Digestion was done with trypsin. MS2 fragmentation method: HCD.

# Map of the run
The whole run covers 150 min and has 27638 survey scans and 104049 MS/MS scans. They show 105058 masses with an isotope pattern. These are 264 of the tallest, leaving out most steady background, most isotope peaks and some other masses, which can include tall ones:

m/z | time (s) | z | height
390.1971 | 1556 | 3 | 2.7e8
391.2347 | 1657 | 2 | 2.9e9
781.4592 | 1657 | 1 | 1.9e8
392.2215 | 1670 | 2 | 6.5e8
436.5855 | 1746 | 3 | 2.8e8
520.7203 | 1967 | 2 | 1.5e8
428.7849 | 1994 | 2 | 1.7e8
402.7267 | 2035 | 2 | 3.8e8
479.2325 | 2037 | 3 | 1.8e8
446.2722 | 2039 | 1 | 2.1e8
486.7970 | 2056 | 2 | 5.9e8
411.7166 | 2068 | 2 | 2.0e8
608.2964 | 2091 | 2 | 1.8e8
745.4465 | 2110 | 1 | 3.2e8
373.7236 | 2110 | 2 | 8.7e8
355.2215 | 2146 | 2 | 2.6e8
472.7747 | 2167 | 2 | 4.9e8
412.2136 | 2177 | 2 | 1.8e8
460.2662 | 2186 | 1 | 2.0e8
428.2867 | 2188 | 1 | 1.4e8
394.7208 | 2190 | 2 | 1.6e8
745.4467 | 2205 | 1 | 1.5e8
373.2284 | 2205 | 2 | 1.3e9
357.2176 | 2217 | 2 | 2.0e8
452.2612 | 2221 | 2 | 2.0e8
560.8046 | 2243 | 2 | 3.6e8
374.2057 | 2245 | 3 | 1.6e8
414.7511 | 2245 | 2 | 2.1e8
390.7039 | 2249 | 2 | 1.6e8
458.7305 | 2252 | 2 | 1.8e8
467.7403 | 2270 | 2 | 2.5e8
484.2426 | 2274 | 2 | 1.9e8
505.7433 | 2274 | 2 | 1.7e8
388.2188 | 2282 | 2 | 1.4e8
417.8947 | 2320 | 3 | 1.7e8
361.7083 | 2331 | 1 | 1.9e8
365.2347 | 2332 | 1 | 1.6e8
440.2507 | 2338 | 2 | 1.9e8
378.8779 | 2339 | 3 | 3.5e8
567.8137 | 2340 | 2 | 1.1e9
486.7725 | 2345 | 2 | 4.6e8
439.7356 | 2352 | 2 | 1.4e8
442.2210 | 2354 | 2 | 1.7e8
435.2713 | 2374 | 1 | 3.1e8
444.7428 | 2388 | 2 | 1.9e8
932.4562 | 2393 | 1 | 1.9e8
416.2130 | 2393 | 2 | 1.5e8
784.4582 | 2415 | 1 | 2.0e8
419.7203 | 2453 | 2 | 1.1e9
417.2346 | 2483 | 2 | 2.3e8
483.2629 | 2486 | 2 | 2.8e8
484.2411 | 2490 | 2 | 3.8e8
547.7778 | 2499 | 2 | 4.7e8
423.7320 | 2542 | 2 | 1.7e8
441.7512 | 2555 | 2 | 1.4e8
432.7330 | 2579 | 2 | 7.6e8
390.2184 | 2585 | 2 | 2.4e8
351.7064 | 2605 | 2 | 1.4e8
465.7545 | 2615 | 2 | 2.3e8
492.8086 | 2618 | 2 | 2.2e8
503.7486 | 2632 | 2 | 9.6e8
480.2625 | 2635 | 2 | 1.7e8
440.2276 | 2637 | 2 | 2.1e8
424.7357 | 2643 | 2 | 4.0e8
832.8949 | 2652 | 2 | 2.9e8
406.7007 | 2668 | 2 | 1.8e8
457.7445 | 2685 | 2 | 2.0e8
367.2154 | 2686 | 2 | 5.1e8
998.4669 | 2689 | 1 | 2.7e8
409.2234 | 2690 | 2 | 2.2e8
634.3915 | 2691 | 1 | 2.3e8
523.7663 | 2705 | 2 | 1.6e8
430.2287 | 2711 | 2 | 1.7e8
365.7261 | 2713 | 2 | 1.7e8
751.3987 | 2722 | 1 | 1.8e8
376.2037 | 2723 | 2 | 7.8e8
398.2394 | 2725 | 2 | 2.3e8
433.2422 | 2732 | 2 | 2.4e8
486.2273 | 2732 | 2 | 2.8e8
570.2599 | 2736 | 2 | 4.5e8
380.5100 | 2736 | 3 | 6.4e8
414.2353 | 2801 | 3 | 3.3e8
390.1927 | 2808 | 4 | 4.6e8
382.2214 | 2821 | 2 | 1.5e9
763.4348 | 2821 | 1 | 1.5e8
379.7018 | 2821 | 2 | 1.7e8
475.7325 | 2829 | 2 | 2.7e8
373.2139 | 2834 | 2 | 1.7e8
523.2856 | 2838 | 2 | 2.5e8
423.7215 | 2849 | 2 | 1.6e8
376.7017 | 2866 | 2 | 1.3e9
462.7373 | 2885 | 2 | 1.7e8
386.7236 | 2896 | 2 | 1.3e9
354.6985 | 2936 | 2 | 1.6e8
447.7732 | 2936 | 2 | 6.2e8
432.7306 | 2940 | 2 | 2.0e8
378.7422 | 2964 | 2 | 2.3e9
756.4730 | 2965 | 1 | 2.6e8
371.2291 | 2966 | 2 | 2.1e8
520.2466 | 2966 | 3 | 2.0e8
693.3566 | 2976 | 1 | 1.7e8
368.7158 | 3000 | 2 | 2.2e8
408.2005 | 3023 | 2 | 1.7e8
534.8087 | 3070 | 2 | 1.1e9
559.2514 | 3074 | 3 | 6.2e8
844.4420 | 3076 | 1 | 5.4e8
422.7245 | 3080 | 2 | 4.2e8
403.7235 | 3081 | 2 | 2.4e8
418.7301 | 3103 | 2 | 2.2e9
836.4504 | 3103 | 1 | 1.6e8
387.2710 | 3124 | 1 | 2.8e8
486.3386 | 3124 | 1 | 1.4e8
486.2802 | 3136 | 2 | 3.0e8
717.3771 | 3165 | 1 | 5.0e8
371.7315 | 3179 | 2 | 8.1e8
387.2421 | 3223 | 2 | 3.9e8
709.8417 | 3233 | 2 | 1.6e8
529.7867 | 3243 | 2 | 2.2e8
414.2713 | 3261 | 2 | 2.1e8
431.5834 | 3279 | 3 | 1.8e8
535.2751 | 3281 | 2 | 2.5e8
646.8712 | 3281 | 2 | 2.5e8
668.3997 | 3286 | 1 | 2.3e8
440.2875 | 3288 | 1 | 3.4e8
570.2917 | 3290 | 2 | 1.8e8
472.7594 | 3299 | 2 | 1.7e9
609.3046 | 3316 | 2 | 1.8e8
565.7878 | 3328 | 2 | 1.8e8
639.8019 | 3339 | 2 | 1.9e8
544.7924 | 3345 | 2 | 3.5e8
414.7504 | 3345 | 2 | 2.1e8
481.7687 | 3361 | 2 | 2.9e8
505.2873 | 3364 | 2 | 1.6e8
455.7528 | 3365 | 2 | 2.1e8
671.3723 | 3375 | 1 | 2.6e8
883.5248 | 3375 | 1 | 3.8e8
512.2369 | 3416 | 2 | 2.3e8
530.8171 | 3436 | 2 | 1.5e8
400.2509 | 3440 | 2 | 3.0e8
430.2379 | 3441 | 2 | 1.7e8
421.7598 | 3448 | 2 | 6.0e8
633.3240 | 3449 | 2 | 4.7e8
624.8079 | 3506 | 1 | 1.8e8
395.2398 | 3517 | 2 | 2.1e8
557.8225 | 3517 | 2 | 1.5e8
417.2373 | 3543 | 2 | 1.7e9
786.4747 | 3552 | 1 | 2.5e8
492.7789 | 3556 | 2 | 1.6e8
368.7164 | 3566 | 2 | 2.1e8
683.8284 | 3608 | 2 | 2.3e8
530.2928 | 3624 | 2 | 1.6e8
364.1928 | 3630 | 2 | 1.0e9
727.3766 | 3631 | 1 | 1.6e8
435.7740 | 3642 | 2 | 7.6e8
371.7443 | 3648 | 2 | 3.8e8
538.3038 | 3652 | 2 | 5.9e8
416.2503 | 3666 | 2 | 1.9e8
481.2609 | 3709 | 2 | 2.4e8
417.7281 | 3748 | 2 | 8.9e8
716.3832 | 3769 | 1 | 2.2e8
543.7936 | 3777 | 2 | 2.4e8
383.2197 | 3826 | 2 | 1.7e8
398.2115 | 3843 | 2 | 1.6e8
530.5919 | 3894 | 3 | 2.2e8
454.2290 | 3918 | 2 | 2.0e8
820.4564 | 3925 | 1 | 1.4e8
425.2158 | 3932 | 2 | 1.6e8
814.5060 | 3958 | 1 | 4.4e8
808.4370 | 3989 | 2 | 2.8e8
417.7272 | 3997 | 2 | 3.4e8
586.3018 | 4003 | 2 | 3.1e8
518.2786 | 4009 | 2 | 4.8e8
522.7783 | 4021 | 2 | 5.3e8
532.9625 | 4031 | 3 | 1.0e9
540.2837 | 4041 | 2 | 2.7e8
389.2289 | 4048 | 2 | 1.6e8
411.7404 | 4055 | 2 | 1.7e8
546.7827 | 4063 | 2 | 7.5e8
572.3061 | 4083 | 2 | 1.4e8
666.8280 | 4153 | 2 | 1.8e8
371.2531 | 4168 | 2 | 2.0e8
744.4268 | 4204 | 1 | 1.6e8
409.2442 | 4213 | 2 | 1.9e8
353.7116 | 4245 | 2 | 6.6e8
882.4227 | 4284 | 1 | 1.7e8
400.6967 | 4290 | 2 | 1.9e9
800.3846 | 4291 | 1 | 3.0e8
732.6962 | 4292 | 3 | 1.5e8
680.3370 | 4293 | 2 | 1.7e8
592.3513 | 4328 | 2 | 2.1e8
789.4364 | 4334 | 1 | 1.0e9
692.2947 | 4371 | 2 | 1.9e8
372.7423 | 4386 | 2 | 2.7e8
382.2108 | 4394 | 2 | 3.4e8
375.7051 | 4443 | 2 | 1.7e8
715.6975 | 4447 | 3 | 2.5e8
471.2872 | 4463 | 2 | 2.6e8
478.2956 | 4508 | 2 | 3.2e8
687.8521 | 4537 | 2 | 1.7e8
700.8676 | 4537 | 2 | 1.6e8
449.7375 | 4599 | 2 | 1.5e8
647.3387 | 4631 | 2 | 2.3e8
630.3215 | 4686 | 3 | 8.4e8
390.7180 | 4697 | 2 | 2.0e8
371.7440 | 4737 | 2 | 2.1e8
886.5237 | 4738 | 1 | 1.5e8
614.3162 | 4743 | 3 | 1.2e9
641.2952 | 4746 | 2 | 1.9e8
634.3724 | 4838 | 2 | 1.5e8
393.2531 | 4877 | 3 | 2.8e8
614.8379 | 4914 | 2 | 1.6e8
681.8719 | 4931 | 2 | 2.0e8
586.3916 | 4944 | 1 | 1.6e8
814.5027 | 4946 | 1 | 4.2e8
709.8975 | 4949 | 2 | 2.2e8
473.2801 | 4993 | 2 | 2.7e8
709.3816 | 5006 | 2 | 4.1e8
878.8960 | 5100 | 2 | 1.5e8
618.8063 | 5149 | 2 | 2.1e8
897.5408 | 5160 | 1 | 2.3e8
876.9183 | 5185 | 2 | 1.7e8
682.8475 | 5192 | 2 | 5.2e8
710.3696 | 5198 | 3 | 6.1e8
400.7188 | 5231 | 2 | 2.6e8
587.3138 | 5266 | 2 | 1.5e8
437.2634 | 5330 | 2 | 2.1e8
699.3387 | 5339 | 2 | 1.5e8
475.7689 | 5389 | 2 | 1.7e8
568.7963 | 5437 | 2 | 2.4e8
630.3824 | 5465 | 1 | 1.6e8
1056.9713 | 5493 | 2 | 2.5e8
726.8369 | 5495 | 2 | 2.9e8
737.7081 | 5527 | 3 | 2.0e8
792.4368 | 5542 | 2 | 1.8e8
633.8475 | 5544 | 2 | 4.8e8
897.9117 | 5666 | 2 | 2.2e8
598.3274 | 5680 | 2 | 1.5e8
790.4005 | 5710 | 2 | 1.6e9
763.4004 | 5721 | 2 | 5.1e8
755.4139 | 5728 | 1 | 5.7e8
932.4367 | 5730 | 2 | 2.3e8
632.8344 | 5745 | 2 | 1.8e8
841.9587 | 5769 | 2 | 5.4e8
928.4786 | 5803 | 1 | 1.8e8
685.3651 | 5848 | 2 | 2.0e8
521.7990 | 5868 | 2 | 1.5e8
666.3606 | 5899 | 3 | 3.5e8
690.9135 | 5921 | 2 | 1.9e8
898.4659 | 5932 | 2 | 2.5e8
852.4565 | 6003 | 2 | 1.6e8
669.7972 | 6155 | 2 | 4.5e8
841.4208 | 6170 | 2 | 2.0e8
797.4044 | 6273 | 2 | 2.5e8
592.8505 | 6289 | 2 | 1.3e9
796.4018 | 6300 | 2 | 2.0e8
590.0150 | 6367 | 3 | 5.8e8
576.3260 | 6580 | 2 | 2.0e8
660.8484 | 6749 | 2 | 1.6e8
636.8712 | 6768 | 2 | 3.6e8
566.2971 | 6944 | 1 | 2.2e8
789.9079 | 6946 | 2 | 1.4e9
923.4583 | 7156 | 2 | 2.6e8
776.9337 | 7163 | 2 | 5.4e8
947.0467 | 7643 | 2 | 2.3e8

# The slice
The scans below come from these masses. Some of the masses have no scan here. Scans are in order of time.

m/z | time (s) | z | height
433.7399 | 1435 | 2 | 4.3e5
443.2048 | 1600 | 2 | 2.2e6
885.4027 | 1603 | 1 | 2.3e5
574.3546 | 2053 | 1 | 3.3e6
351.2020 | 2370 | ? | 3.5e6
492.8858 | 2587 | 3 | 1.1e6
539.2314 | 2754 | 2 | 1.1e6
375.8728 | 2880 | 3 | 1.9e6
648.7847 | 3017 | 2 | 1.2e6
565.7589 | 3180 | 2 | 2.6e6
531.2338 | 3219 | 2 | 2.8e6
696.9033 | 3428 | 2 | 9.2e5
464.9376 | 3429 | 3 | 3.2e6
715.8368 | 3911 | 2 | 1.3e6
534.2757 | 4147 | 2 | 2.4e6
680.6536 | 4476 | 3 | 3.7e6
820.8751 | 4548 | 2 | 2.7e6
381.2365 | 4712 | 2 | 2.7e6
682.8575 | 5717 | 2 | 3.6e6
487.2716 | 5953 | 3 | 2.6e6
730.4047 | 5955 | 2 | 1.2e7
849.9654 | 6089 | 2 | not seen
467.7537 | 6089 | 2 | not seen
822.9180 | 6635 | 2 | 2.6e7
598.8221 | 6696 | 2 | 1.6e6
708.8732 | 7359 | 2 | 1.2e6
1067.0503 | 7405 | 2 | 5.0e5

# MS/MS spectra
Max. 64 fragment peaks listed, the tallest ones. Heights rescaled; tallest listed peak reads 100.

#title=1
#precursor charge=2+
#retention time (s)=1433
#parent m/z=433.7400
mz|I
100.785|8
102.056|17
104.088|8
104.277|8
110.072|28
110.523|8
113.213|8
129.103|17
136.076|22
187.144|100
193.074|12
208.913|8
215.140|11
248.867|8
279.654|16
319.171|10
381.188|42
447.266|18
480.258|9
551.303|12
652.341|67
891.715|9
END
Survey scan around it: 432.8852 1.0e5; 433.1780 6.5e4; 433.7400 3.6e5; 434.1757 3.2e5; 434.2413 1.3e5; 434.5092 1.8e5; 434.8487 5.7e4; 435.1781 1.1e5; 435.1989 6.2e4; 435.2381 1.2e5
Sequences that fit:
1. TLTAVHD(-18.01)K, probability 70%
2. something unlisted, probability 30%
What each peak is: a2 at 187.144, y6 at 652.341, y3 at 381.188, imm(H) at 110.072, y1-H2O at 129.103, y5 at 551.303, b2 at 215.140, y4 at 480.258

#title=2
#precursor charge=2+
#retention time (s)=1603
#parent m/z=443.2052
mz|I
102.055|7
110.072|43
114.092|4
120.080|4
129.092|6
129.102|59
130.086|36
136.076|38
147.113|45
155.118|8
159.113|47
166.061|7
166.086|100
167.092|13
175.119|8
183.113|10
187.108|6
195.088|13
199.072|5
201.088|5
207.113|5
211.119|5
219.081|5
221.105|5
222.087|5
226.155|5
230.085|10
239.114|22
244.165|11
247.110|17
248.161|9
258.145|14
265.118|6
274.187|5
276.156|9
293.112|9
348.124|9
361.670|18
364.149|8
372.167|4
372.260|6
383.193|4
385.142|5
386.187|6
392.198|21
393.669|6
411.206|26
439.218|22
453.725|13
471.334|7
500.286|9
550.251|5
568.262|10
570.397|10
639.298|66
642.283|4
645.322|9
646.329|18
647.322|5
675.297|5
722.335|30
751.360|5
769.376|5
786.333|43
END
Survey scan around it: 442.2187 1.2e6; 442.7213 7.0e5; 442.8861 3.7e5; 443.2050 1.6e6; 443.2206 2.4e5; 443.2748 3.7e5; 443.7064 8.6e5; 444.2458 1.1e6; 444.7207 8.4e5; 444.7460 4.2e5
Sequences that fit:
1. VM(+15.99)AEYEK, probability 99%
What each peak is: y5 at 639.298, y1-H2O at 129.102, y1 at 147.113, y6 at 786.333, imm(Y) at 136.076, y1-NH3 at 130.086, y6-CH4SO at 722.335, p-CH4SO++ at 411.206, y3 at 439.218, y6-CH4SO++ at 361.670, b2 at 247.110, y2-H2O at 258.145, y4 at 568.262, b2-CH4SO at 183.113, int(M(+15.99)AE) at 348.124, y2 at 276.156, int(AEY) at 364.149, imm(E) at 102.055, y6++ at 393.669, b6-CH4SO at 675.297, y4-H2O at 550.251, b4-CH4SO at 383.193

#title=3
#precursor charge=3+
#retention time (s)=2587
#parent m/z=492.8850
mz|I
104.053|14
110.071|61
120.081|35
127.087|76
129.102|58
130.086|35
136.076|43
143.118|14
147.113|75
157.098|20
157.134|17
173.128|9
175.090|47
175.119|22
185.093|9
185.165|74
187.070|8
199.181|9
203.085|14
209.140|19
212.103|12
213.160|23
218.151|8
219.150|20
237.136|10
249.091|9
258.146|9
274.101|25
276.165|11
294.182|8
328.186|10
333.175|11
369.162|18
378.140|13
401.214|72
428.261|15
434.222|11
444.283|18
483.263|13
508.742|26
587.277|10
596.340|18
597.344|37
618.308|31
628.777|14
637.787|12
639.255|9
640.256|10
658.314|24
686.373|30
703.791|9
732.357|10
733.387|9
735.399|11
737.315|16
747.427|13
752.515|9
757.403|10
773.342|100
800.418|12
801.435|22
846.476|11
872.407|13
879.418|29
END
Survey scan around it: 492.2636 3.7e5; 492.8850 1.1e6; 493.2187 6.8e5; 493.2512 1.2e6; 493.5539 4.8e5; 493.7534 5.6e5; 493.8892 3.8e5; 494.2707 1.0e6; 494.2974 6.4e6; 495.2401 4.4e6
Sequences that fit:
1. AMEEHFNPSTGEK, probability 99%
What each peak is: y1 at 147.113, imm(H) at 110.071, y1-H2O at 129.102, a2 at 175.090, y1-NH3 at 130.086, imm(F) at 120.081, y6 at 618.308, y8 at 879.418, y9++ at 508.742, y11-H2O++ at 628.777, b2 at 203.085, imm(M) at 104.053, y11++ at 637.787, y3 at 333.175, y4 at 434.222, y7 at 732.357, y2-H2O at 258.146

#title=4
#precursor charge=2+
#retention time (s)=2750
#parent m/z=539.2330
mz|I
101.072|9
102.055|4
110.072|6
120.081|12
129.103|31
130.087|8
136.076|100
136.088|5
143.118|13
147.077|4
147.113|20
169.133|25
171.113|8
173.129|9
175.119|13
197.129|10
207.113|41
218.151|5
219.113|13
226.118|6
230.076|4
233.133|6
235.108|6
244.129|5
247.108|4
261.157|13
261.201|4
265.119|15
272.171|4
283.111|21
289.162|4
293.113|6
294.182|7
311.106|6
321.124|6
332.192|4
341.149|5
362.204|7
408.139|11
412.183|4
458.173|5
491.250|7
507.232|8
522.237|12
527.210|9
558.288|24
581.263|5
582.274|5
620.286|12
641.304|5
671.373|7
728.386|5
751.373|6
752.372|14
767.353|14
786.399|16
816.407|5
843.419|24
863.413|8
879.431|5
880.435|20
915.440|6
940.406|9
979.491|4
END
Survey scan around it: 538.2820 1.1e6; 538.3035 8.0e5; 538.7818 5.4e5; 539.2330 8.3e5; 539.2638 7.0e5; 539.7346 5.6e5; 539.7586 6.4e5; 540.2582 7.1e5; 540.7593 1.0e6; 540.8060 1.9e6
Sequences that fit:
1. M(+15.99)YFEETNK, probability 99%
What each peak is: imm(Y) at 136.076, y1-H2O at 129.103, a2 at 283.111, y1 at 147.113, y6 at 767.353, y2 at 261.157, imm(F) at 120.081, y5 at 620.286, y1-NH3 at 130.087, p-CH4SO++ at 507.232, y3 at 362.204, y4 at 491.250, b2 at 311.106, y2-NH3 at 244.129, b3 at 458.173, b2-CH4SO at 247.108, imm(E) at 102.055

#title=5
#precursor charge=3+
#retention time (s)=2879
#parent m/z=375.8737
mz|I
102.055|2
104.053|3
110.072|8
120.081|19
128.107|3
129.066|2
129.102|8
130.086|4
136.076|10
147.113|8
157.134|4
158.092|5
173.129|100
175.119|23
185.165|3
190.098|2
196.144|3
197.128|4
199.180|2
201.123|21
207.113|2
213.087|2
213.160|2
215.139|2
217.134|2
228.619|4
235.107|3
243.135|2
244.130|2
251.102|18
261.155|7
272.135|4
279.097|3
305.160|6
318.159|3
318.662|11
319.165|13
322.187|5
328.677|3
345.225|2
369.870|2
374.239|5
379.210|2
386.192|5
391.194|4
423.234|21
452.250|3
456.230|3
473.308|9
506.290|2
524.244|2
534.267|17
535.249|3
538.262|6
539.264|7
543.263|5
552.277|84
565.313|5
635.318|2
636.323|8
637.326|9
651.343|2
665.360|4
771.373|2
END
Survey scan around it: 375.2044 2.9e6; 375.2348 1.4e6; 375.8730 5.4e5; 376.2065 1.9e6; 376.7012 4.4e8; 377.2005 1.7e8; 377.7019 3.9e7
Sequences that fit:
1. QIIDISHGSR, probability 90%
What each peak is: y1 at 175.119, imm(H) at 110.072, y1-NH3 at 158.092, y5 at 543.263, y7++ at 386.192, y5++ at 272.135, y4++ at 228.619, y6++ at 328.677, b4-H2O at 452.250, y4 at 456.230, p-H2O+++ at 369.870, y7 at 771.373

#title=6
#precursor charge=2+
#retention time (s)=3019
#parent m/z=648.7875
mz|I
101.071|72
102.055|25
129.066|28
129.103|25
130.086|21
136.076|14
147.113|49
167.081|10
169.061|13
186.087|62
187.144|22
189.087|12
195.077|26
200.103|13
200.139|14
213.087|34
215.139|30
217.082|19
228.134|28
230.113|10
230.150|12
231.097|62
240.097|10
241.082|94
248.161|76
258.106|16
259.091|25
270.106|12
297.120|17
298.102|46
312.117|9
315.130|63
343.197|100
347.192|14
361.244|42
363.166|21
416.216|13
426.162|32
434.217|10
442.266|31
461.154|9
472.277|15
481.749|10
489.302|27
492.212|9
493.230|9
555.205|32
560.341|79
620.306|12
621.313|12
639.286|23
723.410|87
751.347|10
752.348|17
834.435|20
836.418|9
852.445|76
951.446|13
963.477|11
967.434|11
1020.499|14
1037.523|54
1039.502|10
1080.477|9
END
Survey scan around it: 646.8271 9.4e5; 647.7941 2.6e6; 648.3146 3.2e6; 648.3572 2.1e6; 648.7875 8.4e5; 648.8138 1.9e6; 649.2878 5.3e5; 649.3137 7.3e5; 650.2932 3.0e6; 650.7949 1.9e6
Sequences that fit:
1. TDEDIEC(+57.02)SVTK, probability 90%
What each peak is: y2 at 248.161, y1 at 147.113, imm(E) at 102.055, y1-H2O at 129.103, y1-NH3 at 130.086, b2 at 217.082, y8 at 951.446, a2 at 189.087, y2-H2O at 230.150, y7 at 836.418, b4 at 461.154

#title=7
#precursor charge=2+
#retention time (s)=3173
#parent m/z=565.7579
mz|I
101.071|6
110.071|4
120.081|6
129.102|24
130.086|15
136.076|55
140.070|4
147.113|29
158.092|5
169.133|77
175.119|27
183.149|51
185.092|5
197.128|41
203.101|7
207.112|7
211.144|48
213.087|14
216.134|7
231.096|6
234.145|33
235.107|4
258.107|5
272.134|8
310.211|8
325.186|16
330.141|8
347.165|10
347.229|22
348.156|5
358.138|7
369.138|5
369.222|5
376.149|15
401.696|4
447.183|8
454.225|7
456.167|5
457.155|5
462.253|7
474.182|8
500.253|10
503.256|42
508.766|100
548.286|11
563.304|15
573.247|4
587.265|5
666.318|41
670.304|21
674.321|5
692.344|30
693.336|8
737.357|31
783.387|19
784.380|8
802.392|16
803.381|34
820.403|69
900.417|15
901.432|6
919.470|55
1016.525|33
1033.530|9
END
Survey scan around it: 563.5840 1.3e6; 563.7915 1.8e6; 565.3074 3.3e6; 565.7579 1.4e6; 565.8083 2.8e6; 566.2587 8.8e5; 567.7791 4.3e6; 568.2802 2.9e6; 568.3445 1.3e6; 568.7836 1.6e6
Sequences that fit:
1. ETYAYGVGDR, probability 99%
What each peak is: imm(Y) at 136.076, y5 at 503.256, y6 at 666.318, y7 at 737.357, y1 at 175.119, y8 at 900.417, b3-H2O at 376.149, b2-H2O at 213.087, y3 at 347.165, y2-H2O at 272.134, b4-H2O at 447.183, y3-NH3 at 330.141, a2 at 203.101, b2 at 231.096, y1-NH3 at 158.092
Apparently also in the isolation window: IPVQETDISK, 2+, precursor 565.31. Ions: y1 at 147.113, b2 at 211.144, y2 at 234.145, b3 at 310.211, y3 at 347.229, y4 at 462.253, y5 at 563.304, y6 at 692.344, b7 at 783.387, y7 at 820.403, y8 at 919.470, y9 at 1016.525

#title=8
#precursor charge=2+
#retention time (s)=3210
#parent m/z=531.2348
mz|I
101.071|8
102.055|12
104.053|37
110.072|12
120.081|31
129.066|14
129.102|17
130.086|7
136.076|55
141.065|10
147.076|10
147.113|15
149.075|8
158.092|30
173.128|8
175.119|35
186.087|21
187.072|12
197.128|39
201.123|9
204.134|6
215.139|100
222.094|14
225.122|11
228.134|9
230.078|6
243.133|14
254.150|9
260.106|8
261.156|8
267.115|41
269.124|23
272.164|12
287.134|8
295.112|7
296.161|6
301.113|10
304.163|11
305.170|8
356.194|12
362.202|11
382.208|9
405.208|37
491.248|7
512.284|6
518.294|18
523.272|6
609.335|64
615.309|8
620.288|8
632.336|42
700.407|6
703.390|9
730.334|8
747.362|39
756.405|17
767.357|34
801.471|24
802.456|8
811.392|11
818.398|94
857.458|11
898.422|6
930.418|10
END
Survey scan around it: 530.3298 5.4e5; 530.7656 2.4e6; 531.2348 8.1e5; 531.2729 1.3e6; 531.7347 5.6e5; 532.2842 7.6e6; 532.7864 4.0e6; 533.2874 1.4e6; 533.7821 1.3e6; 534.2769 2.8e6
Compared with scan 4, the neutral mass is about 16.00 Da lighter. The peaks in common include scan 4's y1, y2, y3, y4, y5 and y6. Moved by the same mass: scan 4's b2 to 295.112.
Sequences that fit:
1. MYFEETNK, probability 98%
What each peak is: imm(Y) at 136.076, a2 at 267.115, imm(M) at 104.053, y6 at 767.357, imm(F) at 120.081, y1-H2O at 129.102, y1 at 147.113, imm(E) at 102.055, y3 at 362.202, y7 at 930.418, y2 at 261.156, y5 at 620.288, y4 at 491.248, y1-NH3 at 130.086, b2 at 295.112

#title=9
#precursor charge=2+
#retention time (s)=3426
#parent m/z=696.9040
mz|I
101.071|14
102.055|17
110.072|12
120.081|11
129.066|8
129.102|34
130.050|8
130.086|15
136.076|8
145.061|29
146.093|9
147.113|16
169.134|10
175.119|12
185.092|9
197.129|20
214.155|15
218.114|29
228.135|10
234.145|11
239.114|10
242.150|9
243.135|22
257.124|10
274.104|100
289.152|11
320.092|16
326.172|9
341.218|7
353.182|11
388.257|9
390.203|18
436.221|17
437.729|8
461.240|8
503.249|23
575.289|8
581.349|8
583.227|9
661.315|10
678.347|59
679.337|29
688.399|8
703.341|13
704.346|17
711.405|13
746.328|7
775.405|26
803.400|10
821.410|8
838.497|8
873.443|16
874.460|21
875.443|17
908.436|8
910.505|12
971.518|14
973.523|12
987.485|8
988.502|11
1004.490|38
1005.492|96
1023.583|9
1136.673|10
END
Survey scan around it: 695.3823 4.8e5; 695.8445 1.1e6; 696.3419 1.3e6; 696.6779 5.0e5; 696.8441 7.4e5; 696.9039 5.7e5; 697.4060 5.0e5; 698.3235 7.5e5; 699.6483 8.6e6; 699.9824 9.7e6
Sequences that fit:
1. QQLLSNHAILQK, probability 99%
What each peak is: y1-H2O at 129.102, b8-H2O at 874.460, b8-NH3 at 875.443, y1 at 147.113, y1-NH3 at 130.086, a1 at 101.071, imm(H) at 110.072, y8 at 910.505, b9-NH3 at 988.502, b3-NH3 at 353.182, b2-H2O at 239.114, b7-H2O at 803.400, b2 at 257.124, y10 at 1136.673, y9 at 1023.583, y3 at 388.257, b8-H2O++ at 437.729, b7 at 821.410, p-NH3++ at 688.399

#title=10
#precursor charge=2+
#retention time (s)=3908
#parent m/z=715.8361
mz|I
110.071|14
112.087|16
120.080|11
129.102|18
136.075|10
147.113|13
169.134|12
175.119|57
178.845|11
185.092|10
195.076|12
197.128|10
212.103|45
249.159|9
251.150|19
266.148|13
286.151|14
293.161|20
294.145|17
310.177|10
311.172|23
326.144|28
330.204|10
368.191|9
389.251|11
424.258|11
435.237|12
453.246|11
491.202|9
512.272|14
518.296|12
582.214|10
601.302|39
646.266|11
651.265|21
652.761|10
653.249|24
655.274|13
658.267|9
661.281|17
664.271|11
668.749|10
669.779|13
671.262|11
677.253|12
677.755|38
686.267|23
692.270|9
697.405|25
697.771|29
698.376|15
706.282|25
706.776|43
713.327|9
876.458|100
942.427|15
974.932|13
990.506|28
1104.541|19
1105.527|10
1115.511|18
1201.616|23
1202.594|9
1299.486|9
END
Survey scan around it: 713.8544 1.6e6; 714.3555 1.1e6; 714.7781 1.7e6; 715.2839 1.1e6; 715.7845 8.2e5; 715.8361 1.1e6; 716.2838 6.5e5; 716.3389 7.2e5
Sequences that fit:
1. NDPNNPNFETLR, probability 99%
What each peak is: y7 at 876.458, y1 at 175.119, y10++ at 601.302, int(PNN) at 326.144, y8 at 990.506, y9 at 1104.541, imm(R-NH3) at 112.087, y4 at 518.296, y3 at 389.251, imm(F) at 120.080

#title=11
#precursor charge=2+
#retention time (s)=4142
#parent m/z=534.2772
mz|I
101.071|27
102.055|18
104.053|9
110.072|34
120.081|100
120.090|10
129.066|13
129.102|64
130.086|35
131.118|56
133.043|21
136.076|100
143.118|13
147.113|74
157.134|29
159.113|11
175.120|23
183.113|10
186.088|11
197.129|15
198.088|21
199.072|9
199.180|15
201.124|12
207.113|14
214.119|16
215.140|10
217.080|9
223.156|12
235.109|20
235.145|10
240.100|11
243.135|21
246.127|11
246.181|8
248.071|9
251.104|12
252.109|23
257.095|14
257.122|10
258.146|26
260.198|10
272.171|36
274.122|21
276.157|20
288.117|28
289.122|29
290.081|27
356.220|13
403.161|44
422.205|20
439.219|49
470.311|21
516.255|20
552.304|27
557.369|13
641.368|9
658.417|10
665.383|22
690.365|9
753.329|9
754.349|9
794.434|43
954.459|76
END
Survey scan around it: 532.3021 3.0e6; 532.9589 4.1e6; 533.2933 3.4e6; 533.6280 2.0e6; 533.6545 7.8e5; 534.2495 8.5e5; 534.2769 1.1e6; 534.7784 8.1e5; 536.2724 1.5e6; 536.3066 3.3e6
Sequences that fit:
1. IC(+57.02)ELLYEK, probability 99%
What each peak is: imm(Y) at 136.076, y7 at 954.459, y1 at 147.113, y1-H2O at 129.102, y3 at 439.219, b3 at 403.161, y6 at 794.434, y1-NH3 at 130.086, y4 at 552.304, y2-H2O at 258.146, y5 at 665.383, b2 at 274.122, imm(C(cam)) at 133.043, b4 at 516.255, y2 at 276.157, imm(E) at 102.055, int(ELL) at 356.220, a2 at 246.127

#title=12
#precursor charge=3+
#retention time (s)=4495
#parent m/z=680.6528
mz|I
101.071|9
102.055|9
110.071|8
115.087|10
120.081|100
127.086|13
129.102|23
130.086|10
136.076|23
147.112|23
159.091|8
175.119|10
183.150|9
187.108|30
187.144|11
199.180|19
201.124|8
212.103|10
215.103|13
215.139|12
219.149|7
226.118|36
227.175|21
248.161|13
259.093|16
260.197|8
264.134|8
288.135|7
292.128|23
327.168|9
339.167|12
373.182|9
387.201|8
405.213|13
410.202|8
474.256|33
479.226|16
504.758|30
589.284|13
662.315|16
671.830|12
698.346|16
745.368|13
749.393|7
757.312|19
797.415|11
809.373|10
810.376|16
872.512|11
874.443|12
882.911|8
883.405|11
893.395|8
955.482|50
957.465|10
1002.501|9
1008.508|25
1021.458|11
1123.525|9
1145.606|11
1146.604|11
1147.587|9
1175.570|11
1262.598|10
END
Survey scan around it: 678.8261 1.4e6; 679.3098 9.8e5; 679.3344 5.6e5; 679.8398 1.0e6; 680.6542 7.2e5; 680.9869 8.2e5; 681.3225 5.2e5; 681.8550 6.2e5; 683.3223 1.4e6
Sequences that fit:
1. GAFPQTWEDPNVSHPETK, probability 99%
What each peak is: imm(F) at 120.081, y4 at 474.256, y9++ at 504.758, y9 at 1008.508, y1 at 147.112, y1-H2O at 129.102, int(PQTWED) at 757.312, y6 at 698.346, y2 at 248.161, y15++ M+1 at 883.405, y7 at 797.415, y1-NH3 at 130.086, a2 at 101.071, b4 at 373.182, imm(E) at 102.055, int(PQT) at 327.168, y10 at 1123.525, imm(W) at 159.091, imm(H) at 110.071, y15++ at 882.911

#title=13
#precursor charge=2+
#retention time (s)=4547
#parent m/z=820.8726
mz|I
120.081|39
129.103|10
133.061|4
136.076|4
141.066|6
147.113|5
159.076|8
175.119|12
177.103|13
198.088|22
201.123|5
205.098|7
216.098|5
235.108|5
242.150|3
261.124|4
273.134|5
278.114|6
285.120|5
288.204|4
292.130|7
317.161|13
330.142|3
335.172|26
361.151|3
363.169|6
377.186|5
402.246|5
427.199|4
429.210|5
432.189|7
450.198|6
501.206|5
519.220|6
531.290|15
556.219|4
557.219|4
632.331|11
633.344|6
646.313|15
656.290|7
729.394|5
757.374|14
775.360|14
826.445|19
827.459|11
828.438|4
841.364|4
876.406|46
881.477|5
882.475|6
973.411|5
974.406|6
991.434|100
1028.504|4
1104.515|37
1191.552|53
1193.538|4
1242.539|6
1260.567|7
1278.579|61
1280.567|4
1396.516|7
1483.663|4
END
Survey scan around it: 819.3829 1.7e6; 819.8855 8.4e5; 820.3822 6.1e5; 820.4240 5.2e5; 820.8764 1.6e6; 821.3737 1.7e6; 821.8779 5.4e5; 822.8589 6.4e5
Sequences that fit:
1. GTGFSSIDTEDENLR, probability 99%
What each peak is: y8 at 991.434, y11 at 1278.579, y10 at 1191.552, y7 at 876.406, imm(F) at 120.081, y9 at 1104.515, a4 at 335.172, b3-H2O at 198.088, y4 at 531.290, y5 at 646.313, y6 at 775.360, int(GF-CO) at 177.103, y1 at 175.119, b2 at 159.076, b5-H2O at 432.189, int(GF) at 205.098, int(GFS) at 292.130, y11-H2O at 1260.567, b2-H2O at 141.066, b4 at 363.169, y8-NH3 at 974.406, b6-H2O at 519.220, b5 at 450.198, y3 at 402.246, int(SI) at 201.123, int(FS) at 235.108, b3 at 216.098, y2 at 288.204

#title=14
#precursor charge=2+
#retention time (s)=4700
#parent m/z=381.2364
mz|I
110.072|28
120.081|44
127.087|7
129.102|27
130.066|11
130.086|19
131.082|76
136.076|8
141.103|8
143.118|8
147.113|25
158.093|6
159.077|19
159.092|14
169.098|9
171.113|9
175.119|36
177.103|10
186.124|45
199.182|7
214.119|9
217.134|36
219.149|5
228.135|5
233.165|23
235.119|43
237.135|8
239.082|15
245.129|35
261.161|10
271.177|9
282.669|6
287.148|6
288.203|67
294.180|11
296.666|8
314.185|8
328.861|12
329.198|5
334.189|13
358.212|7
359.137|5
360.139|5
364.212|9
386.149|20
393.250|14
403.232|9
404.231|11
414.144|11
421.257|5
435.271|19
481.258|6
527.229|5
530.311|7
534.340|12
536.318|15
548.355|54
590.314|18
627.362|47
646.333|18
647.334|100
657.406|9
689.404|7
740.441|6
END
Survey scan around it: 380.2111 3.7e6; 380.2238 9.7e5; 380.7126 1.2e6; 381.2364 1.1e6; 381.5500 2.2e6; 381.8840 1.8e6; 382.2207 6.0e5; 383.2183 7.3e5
Sequences that fit: unidentified

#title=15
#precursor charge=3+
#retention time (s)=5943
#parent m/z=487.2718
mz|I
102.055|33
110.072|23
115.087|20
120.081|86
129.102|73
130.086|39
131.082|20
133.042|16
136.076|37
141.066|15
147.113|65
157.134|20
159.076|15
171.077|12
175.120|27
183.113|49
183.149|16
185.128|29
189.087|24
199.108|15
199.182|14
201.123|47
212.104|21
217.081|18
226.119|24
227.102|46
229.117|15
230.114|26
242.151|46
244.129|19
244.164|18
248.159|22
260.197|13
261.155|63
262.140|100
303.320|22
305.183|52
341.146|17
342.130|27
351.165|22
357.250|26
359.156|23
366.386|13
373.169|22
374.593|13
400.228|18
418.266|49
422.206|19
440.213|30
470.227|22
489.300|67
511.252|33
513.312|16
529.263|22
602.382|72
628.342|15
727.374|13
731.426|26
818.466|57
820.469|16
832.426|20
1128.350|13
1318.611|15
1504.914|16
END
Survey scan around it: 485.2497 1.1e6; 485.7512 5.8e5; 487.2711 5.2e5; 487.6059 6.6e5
Sequences that fit:
1. EVASAALSELALGTK, probability 99%
What each peak is: y1-H2O at 129.102, y6 at 602.382, y5 at 489.300, y1 at 147.113, y8 at 818.466, y3 at 305.183, y4 at 418.266, a2 at 201.123, int(ALG) at 242.151, y1-NH3 at 130.086, b6-H2O at 511.252, a1 at 102.055, b5-H2O at 440.213, y7 at 731.426, int(ASA) at 230.114, b6 at 529.263, y2 at 248.159, int(ASA-H2O) at 212.104, b2 at 229.117

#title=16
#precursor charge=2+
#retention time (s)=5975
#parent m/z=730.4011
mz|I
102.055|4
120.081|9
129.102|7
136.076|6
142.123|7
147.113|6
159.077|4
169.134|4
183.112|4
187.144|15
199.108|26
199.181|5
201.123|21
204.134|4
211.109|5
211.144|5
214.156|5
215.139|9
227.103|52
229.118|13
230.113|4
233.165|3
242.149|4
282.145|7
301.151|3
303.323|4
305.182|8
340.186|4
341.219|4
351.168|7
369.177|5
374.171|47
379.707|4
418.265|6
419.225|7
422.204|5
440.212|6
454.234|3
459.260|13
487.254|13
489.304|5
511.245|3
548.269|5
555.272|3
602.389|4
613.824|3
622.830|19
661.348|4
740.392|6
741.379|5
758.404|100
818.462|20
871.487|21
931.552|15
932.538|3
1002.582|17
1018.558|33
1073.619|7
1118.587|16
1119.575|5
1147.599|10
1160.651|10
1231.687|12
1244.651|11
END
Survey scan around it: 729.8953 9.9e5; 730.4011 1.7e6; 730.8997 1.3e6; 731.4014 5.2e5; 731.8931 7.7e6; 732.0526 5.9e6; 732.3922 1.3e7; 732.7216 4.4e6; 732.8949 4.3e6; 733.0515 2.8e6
The same neutral mass as scan 15, in a different charge state. The peaks in common include scan 15's b2, y1, y3, y4, y5, y6 and y8.
Sequences that fit:
1. EVASAALSELALGTK, probability 99%
What each peak is: a2 at 201.123, y8 at 818.462, y10 at 1002.582, y9 at 931.552, b2 at 229.118, y13 at 1231.687, y12 at 1160.651, y3 at 305.182, y1-H2O at 129.102, y11 at 1073.619, b3-H2O at 282.145, y1 at 147.113, y4 at 418.265, b5-H2O at 440.212, b2-H2O at 211.109, b4-H2O at 369.177, y5 at 489.304, int(ALG) at 242.149, int(ASA) at 230.113, a1 at 102.055, y6 at 602.389, b6-H2O at 511.245, int(ASAA) at 301.151

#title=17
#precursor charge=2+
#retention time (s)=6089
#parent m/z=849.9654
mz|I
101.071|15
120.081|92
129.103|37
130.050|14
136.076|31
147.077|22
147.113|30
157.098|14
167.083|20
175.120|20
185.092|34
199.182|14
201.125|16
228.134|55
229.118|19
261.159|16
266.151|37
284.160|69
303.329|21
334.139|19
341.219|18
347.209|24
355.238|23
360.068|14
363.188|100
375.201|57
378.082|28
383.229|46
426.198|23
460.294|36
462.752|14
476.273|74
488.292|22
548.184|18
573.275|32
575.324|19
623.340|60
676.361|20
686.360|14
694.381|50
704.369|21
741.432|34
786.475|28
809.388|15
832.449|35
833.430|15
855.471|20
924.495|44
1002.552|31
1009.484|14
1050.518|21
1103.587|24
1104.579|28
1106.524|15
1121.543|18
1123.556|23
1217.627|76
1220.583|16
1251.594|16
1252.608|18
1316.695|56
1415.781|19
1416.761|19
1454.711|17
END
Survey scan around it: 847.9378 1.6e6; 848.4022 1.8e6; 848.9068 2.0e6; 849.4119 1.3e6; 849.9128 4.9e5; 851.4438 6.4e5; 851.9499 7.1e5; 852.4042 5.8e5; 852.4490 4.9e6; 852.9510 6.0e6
Sequences that fit:
1. PSVVVNTFNPINIER, probability 98%
What each peak is: imm(F) at 120.081, y10 at 1217.627, b3 at 284.160, y11 at 1316.695, b4 at 383.229, b3-H2O at 266.151, b2 at 185.092, y6 at 741.432, y8 at 1002.552, y9 at 1103.587, a4 at 355.238, y1 at 175.120, b2-H2O at 167.083, y7 at 855.471, y12 at 1415.781, int(INI) at 341.219, a2 at 157.098

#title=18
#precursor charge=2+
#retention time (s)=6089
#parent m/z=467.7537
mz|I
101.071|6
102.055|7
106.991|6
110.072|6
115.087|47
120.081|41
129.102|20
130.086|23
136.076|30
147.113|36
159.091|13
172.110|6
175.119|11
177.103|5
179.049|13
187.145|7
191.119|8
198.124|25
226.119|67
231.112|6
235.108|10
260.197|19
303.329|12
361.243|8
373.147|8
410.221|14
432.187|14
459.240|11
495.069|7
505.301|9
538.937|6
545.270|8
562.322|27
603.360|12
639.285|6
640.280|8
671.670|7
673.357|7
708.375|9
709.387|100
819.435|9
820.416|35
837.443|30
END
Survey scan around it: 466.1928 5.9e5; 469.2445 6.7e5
Sequences that fit:
1. PQFGGSTIK, probability 99%
What each peak is: y7 at 709.387, b2 at 226.119, imm(F) at 120.081, y1 at 147.113, y8-NH3 at 820.416, y8 at 837.443, y6 at 562.322, a2 at 198.124, y1-NH3 at 130.086, y1-H2O at 129.102, y2 at 260.197, y8-H2O++ at 410.221, p-NH3++ at 459.240, y8-H2O at 819.435, y5 at 505.301, y3 at 361.243, imm(Q) at 101.071

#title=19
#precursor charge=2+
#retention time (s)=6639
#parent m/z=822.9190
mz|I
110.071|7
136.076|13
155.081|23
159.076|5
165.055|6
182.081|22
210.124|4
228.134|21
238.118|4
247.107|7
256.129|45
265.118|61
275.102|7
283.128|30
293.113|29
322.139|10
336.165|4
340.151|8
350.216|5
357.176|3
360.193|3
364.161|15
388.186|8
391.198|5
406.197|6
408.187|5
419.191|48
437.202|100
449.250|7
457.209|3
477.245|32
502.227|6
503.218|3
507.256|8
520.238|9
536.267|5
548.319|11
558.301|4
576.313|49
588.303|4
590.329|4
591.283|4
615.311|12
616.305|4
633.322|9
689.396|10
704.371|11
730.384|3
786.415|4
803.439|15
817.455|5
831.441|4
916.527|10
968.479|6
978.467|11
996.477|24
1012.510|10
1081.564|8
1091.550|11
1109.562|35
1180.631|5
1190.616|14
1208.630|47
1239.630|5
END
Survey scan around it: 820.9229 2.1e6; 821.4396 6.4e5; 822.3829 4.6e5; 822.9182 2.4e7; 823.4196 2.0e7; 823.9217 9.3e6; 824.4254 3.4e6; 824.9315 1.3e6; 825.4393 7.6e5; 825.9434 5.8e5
Sequences that fit:
1. EYLNLPEHIVPGTY, probability 99%
What each peak is: y4 at 437.202, a2 at 265.118, int(PEHIV) at 576.313, y4-H2O at 419.191, b10 at 1208.630, int(PGT) at 256.129, b9 at 1109.562, int(LPEH) at 477.245, y2 at 283.128, b2 at 293.113, b8 at 996.477, int(PG) at 155.081, y1 at 182.081, int(LN) at 228.134, int(PEH) at 364.161, b10-H2O at 1190.616, imm(Y) at 136.076, b5-H2O at 615.311, b8-H2O at 978.467, b9-H2O at 1091.550, y9 at 1012.510, y3-H2O at 322.139, b4 at 520.238, b5 at 633.322, b3-H2O at 388.186, a9 at 1081.564, y3 at 340.151, b2-H2O at 275.102, imm(H) at 110.071, b4-H2O at 502.227, b3 at 406.197, a8 at 968.479, int(GT) at 159.076, a10 at 1180.631, int(YLN) at 391.198, y11 at 1239.630, int(HIV) at 350.216, y5 at 536.267, int(PGT-H2O) at 238.118, y7 at 786.415, b4-NH3 at 503.218

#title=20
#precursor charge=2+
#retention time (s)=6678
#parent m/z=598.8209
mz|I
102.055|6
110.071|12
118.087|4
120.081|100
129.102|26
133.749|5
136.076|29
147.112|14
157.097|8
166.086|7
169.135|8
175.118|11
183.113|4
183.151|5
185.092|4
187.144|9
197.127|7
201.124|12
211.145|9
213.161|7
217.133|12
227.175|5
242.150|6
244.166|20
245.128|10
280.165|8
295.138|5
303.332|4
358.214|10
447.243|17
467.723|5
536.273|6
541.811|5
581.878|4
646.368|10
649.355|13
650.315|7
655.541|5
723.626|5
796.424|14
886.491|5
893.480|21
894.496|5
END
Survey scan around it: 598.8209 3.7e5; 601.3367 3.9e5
Sequences that fit:
1. GVFPFLYEPK, probability 99%
What each peak is: imm(F) at 120.081, imm(Y) at 136.076, a2 at 129.102, y7 at 893.480, y2 at 244.166, y7++ at 447.243, y1 at 147.112, y6 at 796.424, y5 at 649.355, int(FP-CO) at 217.133, int(PFL) at 358.214, int(FP) at 245.128, b2 at 157.097, int(PFLYE) at 650.315, imm(E) at 102.055, y4 at 536.273

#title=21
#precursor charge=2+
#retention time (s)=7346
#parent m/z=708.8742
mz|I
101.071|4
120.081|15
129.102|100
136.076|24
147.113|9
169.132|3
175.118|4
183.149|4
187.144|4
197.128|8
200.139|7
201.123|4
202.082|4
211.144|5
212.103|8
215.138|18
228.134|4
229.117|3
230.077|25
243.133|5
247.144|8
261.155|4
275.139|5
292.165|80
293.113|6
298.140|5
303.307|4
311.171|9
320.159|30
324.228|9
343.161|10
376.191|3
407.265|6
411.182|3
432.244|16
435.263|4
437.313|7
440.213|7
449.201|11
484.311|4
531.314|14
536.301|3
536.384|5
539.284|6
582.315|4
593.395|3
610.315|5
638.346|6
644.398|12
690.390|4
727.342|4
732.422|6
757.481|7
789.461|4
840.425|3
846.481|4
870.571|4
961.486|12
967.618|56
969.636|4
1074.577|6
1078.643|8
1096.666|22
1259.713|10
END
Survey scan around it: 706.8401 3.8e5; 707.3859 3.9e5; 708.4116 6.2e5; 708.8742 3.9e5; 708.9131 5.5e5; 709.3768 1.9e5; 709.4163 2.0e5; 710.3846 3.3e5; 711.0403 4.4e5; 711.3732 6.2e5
Sequences that fit:
1. DNLLDNPVEFLK, probability 90%
What each peak is: y1-H2O at 129.102, b2 at 230.077, imm(F) at 120.081, y8 at 961.486, b3 at 343.161, y1 at 147.113, y9 at 1074.577, y3 at 407.265, y6 at 732.422, y7 at 846.481, a2 at 202.082, y4 at 536.301

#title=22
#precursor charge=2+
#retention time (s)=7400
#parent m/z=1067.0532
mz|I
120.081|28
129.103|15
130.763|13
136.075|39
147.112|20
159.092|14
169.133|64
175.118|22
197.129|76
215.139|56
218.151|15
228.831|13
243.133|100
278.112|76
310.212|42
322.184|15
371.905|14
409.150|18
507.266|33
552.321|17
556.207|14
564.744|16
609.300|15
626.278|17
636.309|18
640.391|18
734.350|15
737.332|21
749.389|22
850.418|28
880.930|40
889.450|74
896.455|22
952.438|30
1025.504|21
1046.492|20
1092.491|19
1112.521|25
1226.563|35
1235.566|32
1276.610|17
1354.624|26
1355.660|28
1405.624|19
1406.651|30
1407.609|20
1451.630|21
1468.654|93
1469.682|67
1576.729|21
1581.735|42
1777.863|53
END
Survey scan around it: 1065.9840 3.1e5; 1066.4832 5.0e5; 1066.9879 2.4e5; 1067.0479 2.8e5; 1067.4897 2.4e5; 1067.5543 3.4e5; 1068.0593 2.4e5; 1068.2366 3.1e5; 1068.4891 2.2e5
Sequences that fit:
1. ELIPVINQNSEFLEANFR, probability 99%
What each peak is: b2 at 243.133, y12 at 1468.654, y15++ at 889.450, a2 at 215.139, y15 at 1777.863, int(IPV) at 310.212, y13 at 1581.735, y15-NH3++ at 880.930, y10 at 1226.563, y4 at 507.266, imm(F) at 120.081, y11 at 1354.624, y9 at 1112.521, y7 at 896.455, y6 at 749.389, y1 at 175.118, y8 at 1025.504, y12-NH3 at 1451.630, y5 at 636.309, y2 at 322.184

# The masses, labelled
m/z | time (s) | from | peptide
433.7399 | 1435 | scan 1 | TLTAVHD(-18.01)K (uncertain)
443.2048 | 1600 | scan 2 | VM(+15.99)AEYEK
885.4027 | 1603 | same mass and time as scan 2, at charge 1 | VM(+15.99)AEYEK
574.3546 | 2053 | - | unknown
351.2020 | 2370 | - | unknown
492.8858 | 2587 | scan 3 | AMEEHFNPSTGEK
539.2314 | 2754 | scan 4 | M(+15.99)YFEETNK
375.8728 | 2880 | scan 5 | QIIDISHGSR
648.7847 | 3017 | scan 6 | TDEDIEC(+57.02)SVTK
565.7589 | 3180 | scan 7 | ETYAYGVGDR
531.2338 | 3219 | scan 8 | MYFEETNK
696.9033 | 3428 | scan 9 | QQLLSNHAILQK
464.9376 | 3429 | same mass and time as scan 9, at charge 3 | QQLLSNHAILQK
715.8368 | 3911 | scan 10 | NDPNNPNFETLR
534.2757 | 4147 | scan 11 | IC(+57.02)ELLYEK
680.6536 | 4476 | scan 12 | GAFPQTWEDPNVSHPETK
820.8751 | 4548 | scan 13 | GTGFSSIDTEDENLR
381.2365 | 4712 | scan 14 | unknown
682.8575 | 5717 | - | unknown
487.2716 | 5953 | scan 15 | EVASAALSELALGTK
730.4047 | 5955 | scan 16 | EVASAALSELALGTK
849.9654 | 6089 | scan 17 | PSVVVNTFNPINIER
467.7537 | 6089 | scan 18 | PQFGGSTIK
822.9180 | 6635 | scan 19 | EYLNLPEHIVPGTY
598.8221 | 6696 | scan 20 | GVFPFLYEPK
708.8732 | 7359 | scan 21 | DNLLDNPVEFLK
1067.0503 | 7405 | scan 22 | ELIPVINQNSEFLEANFR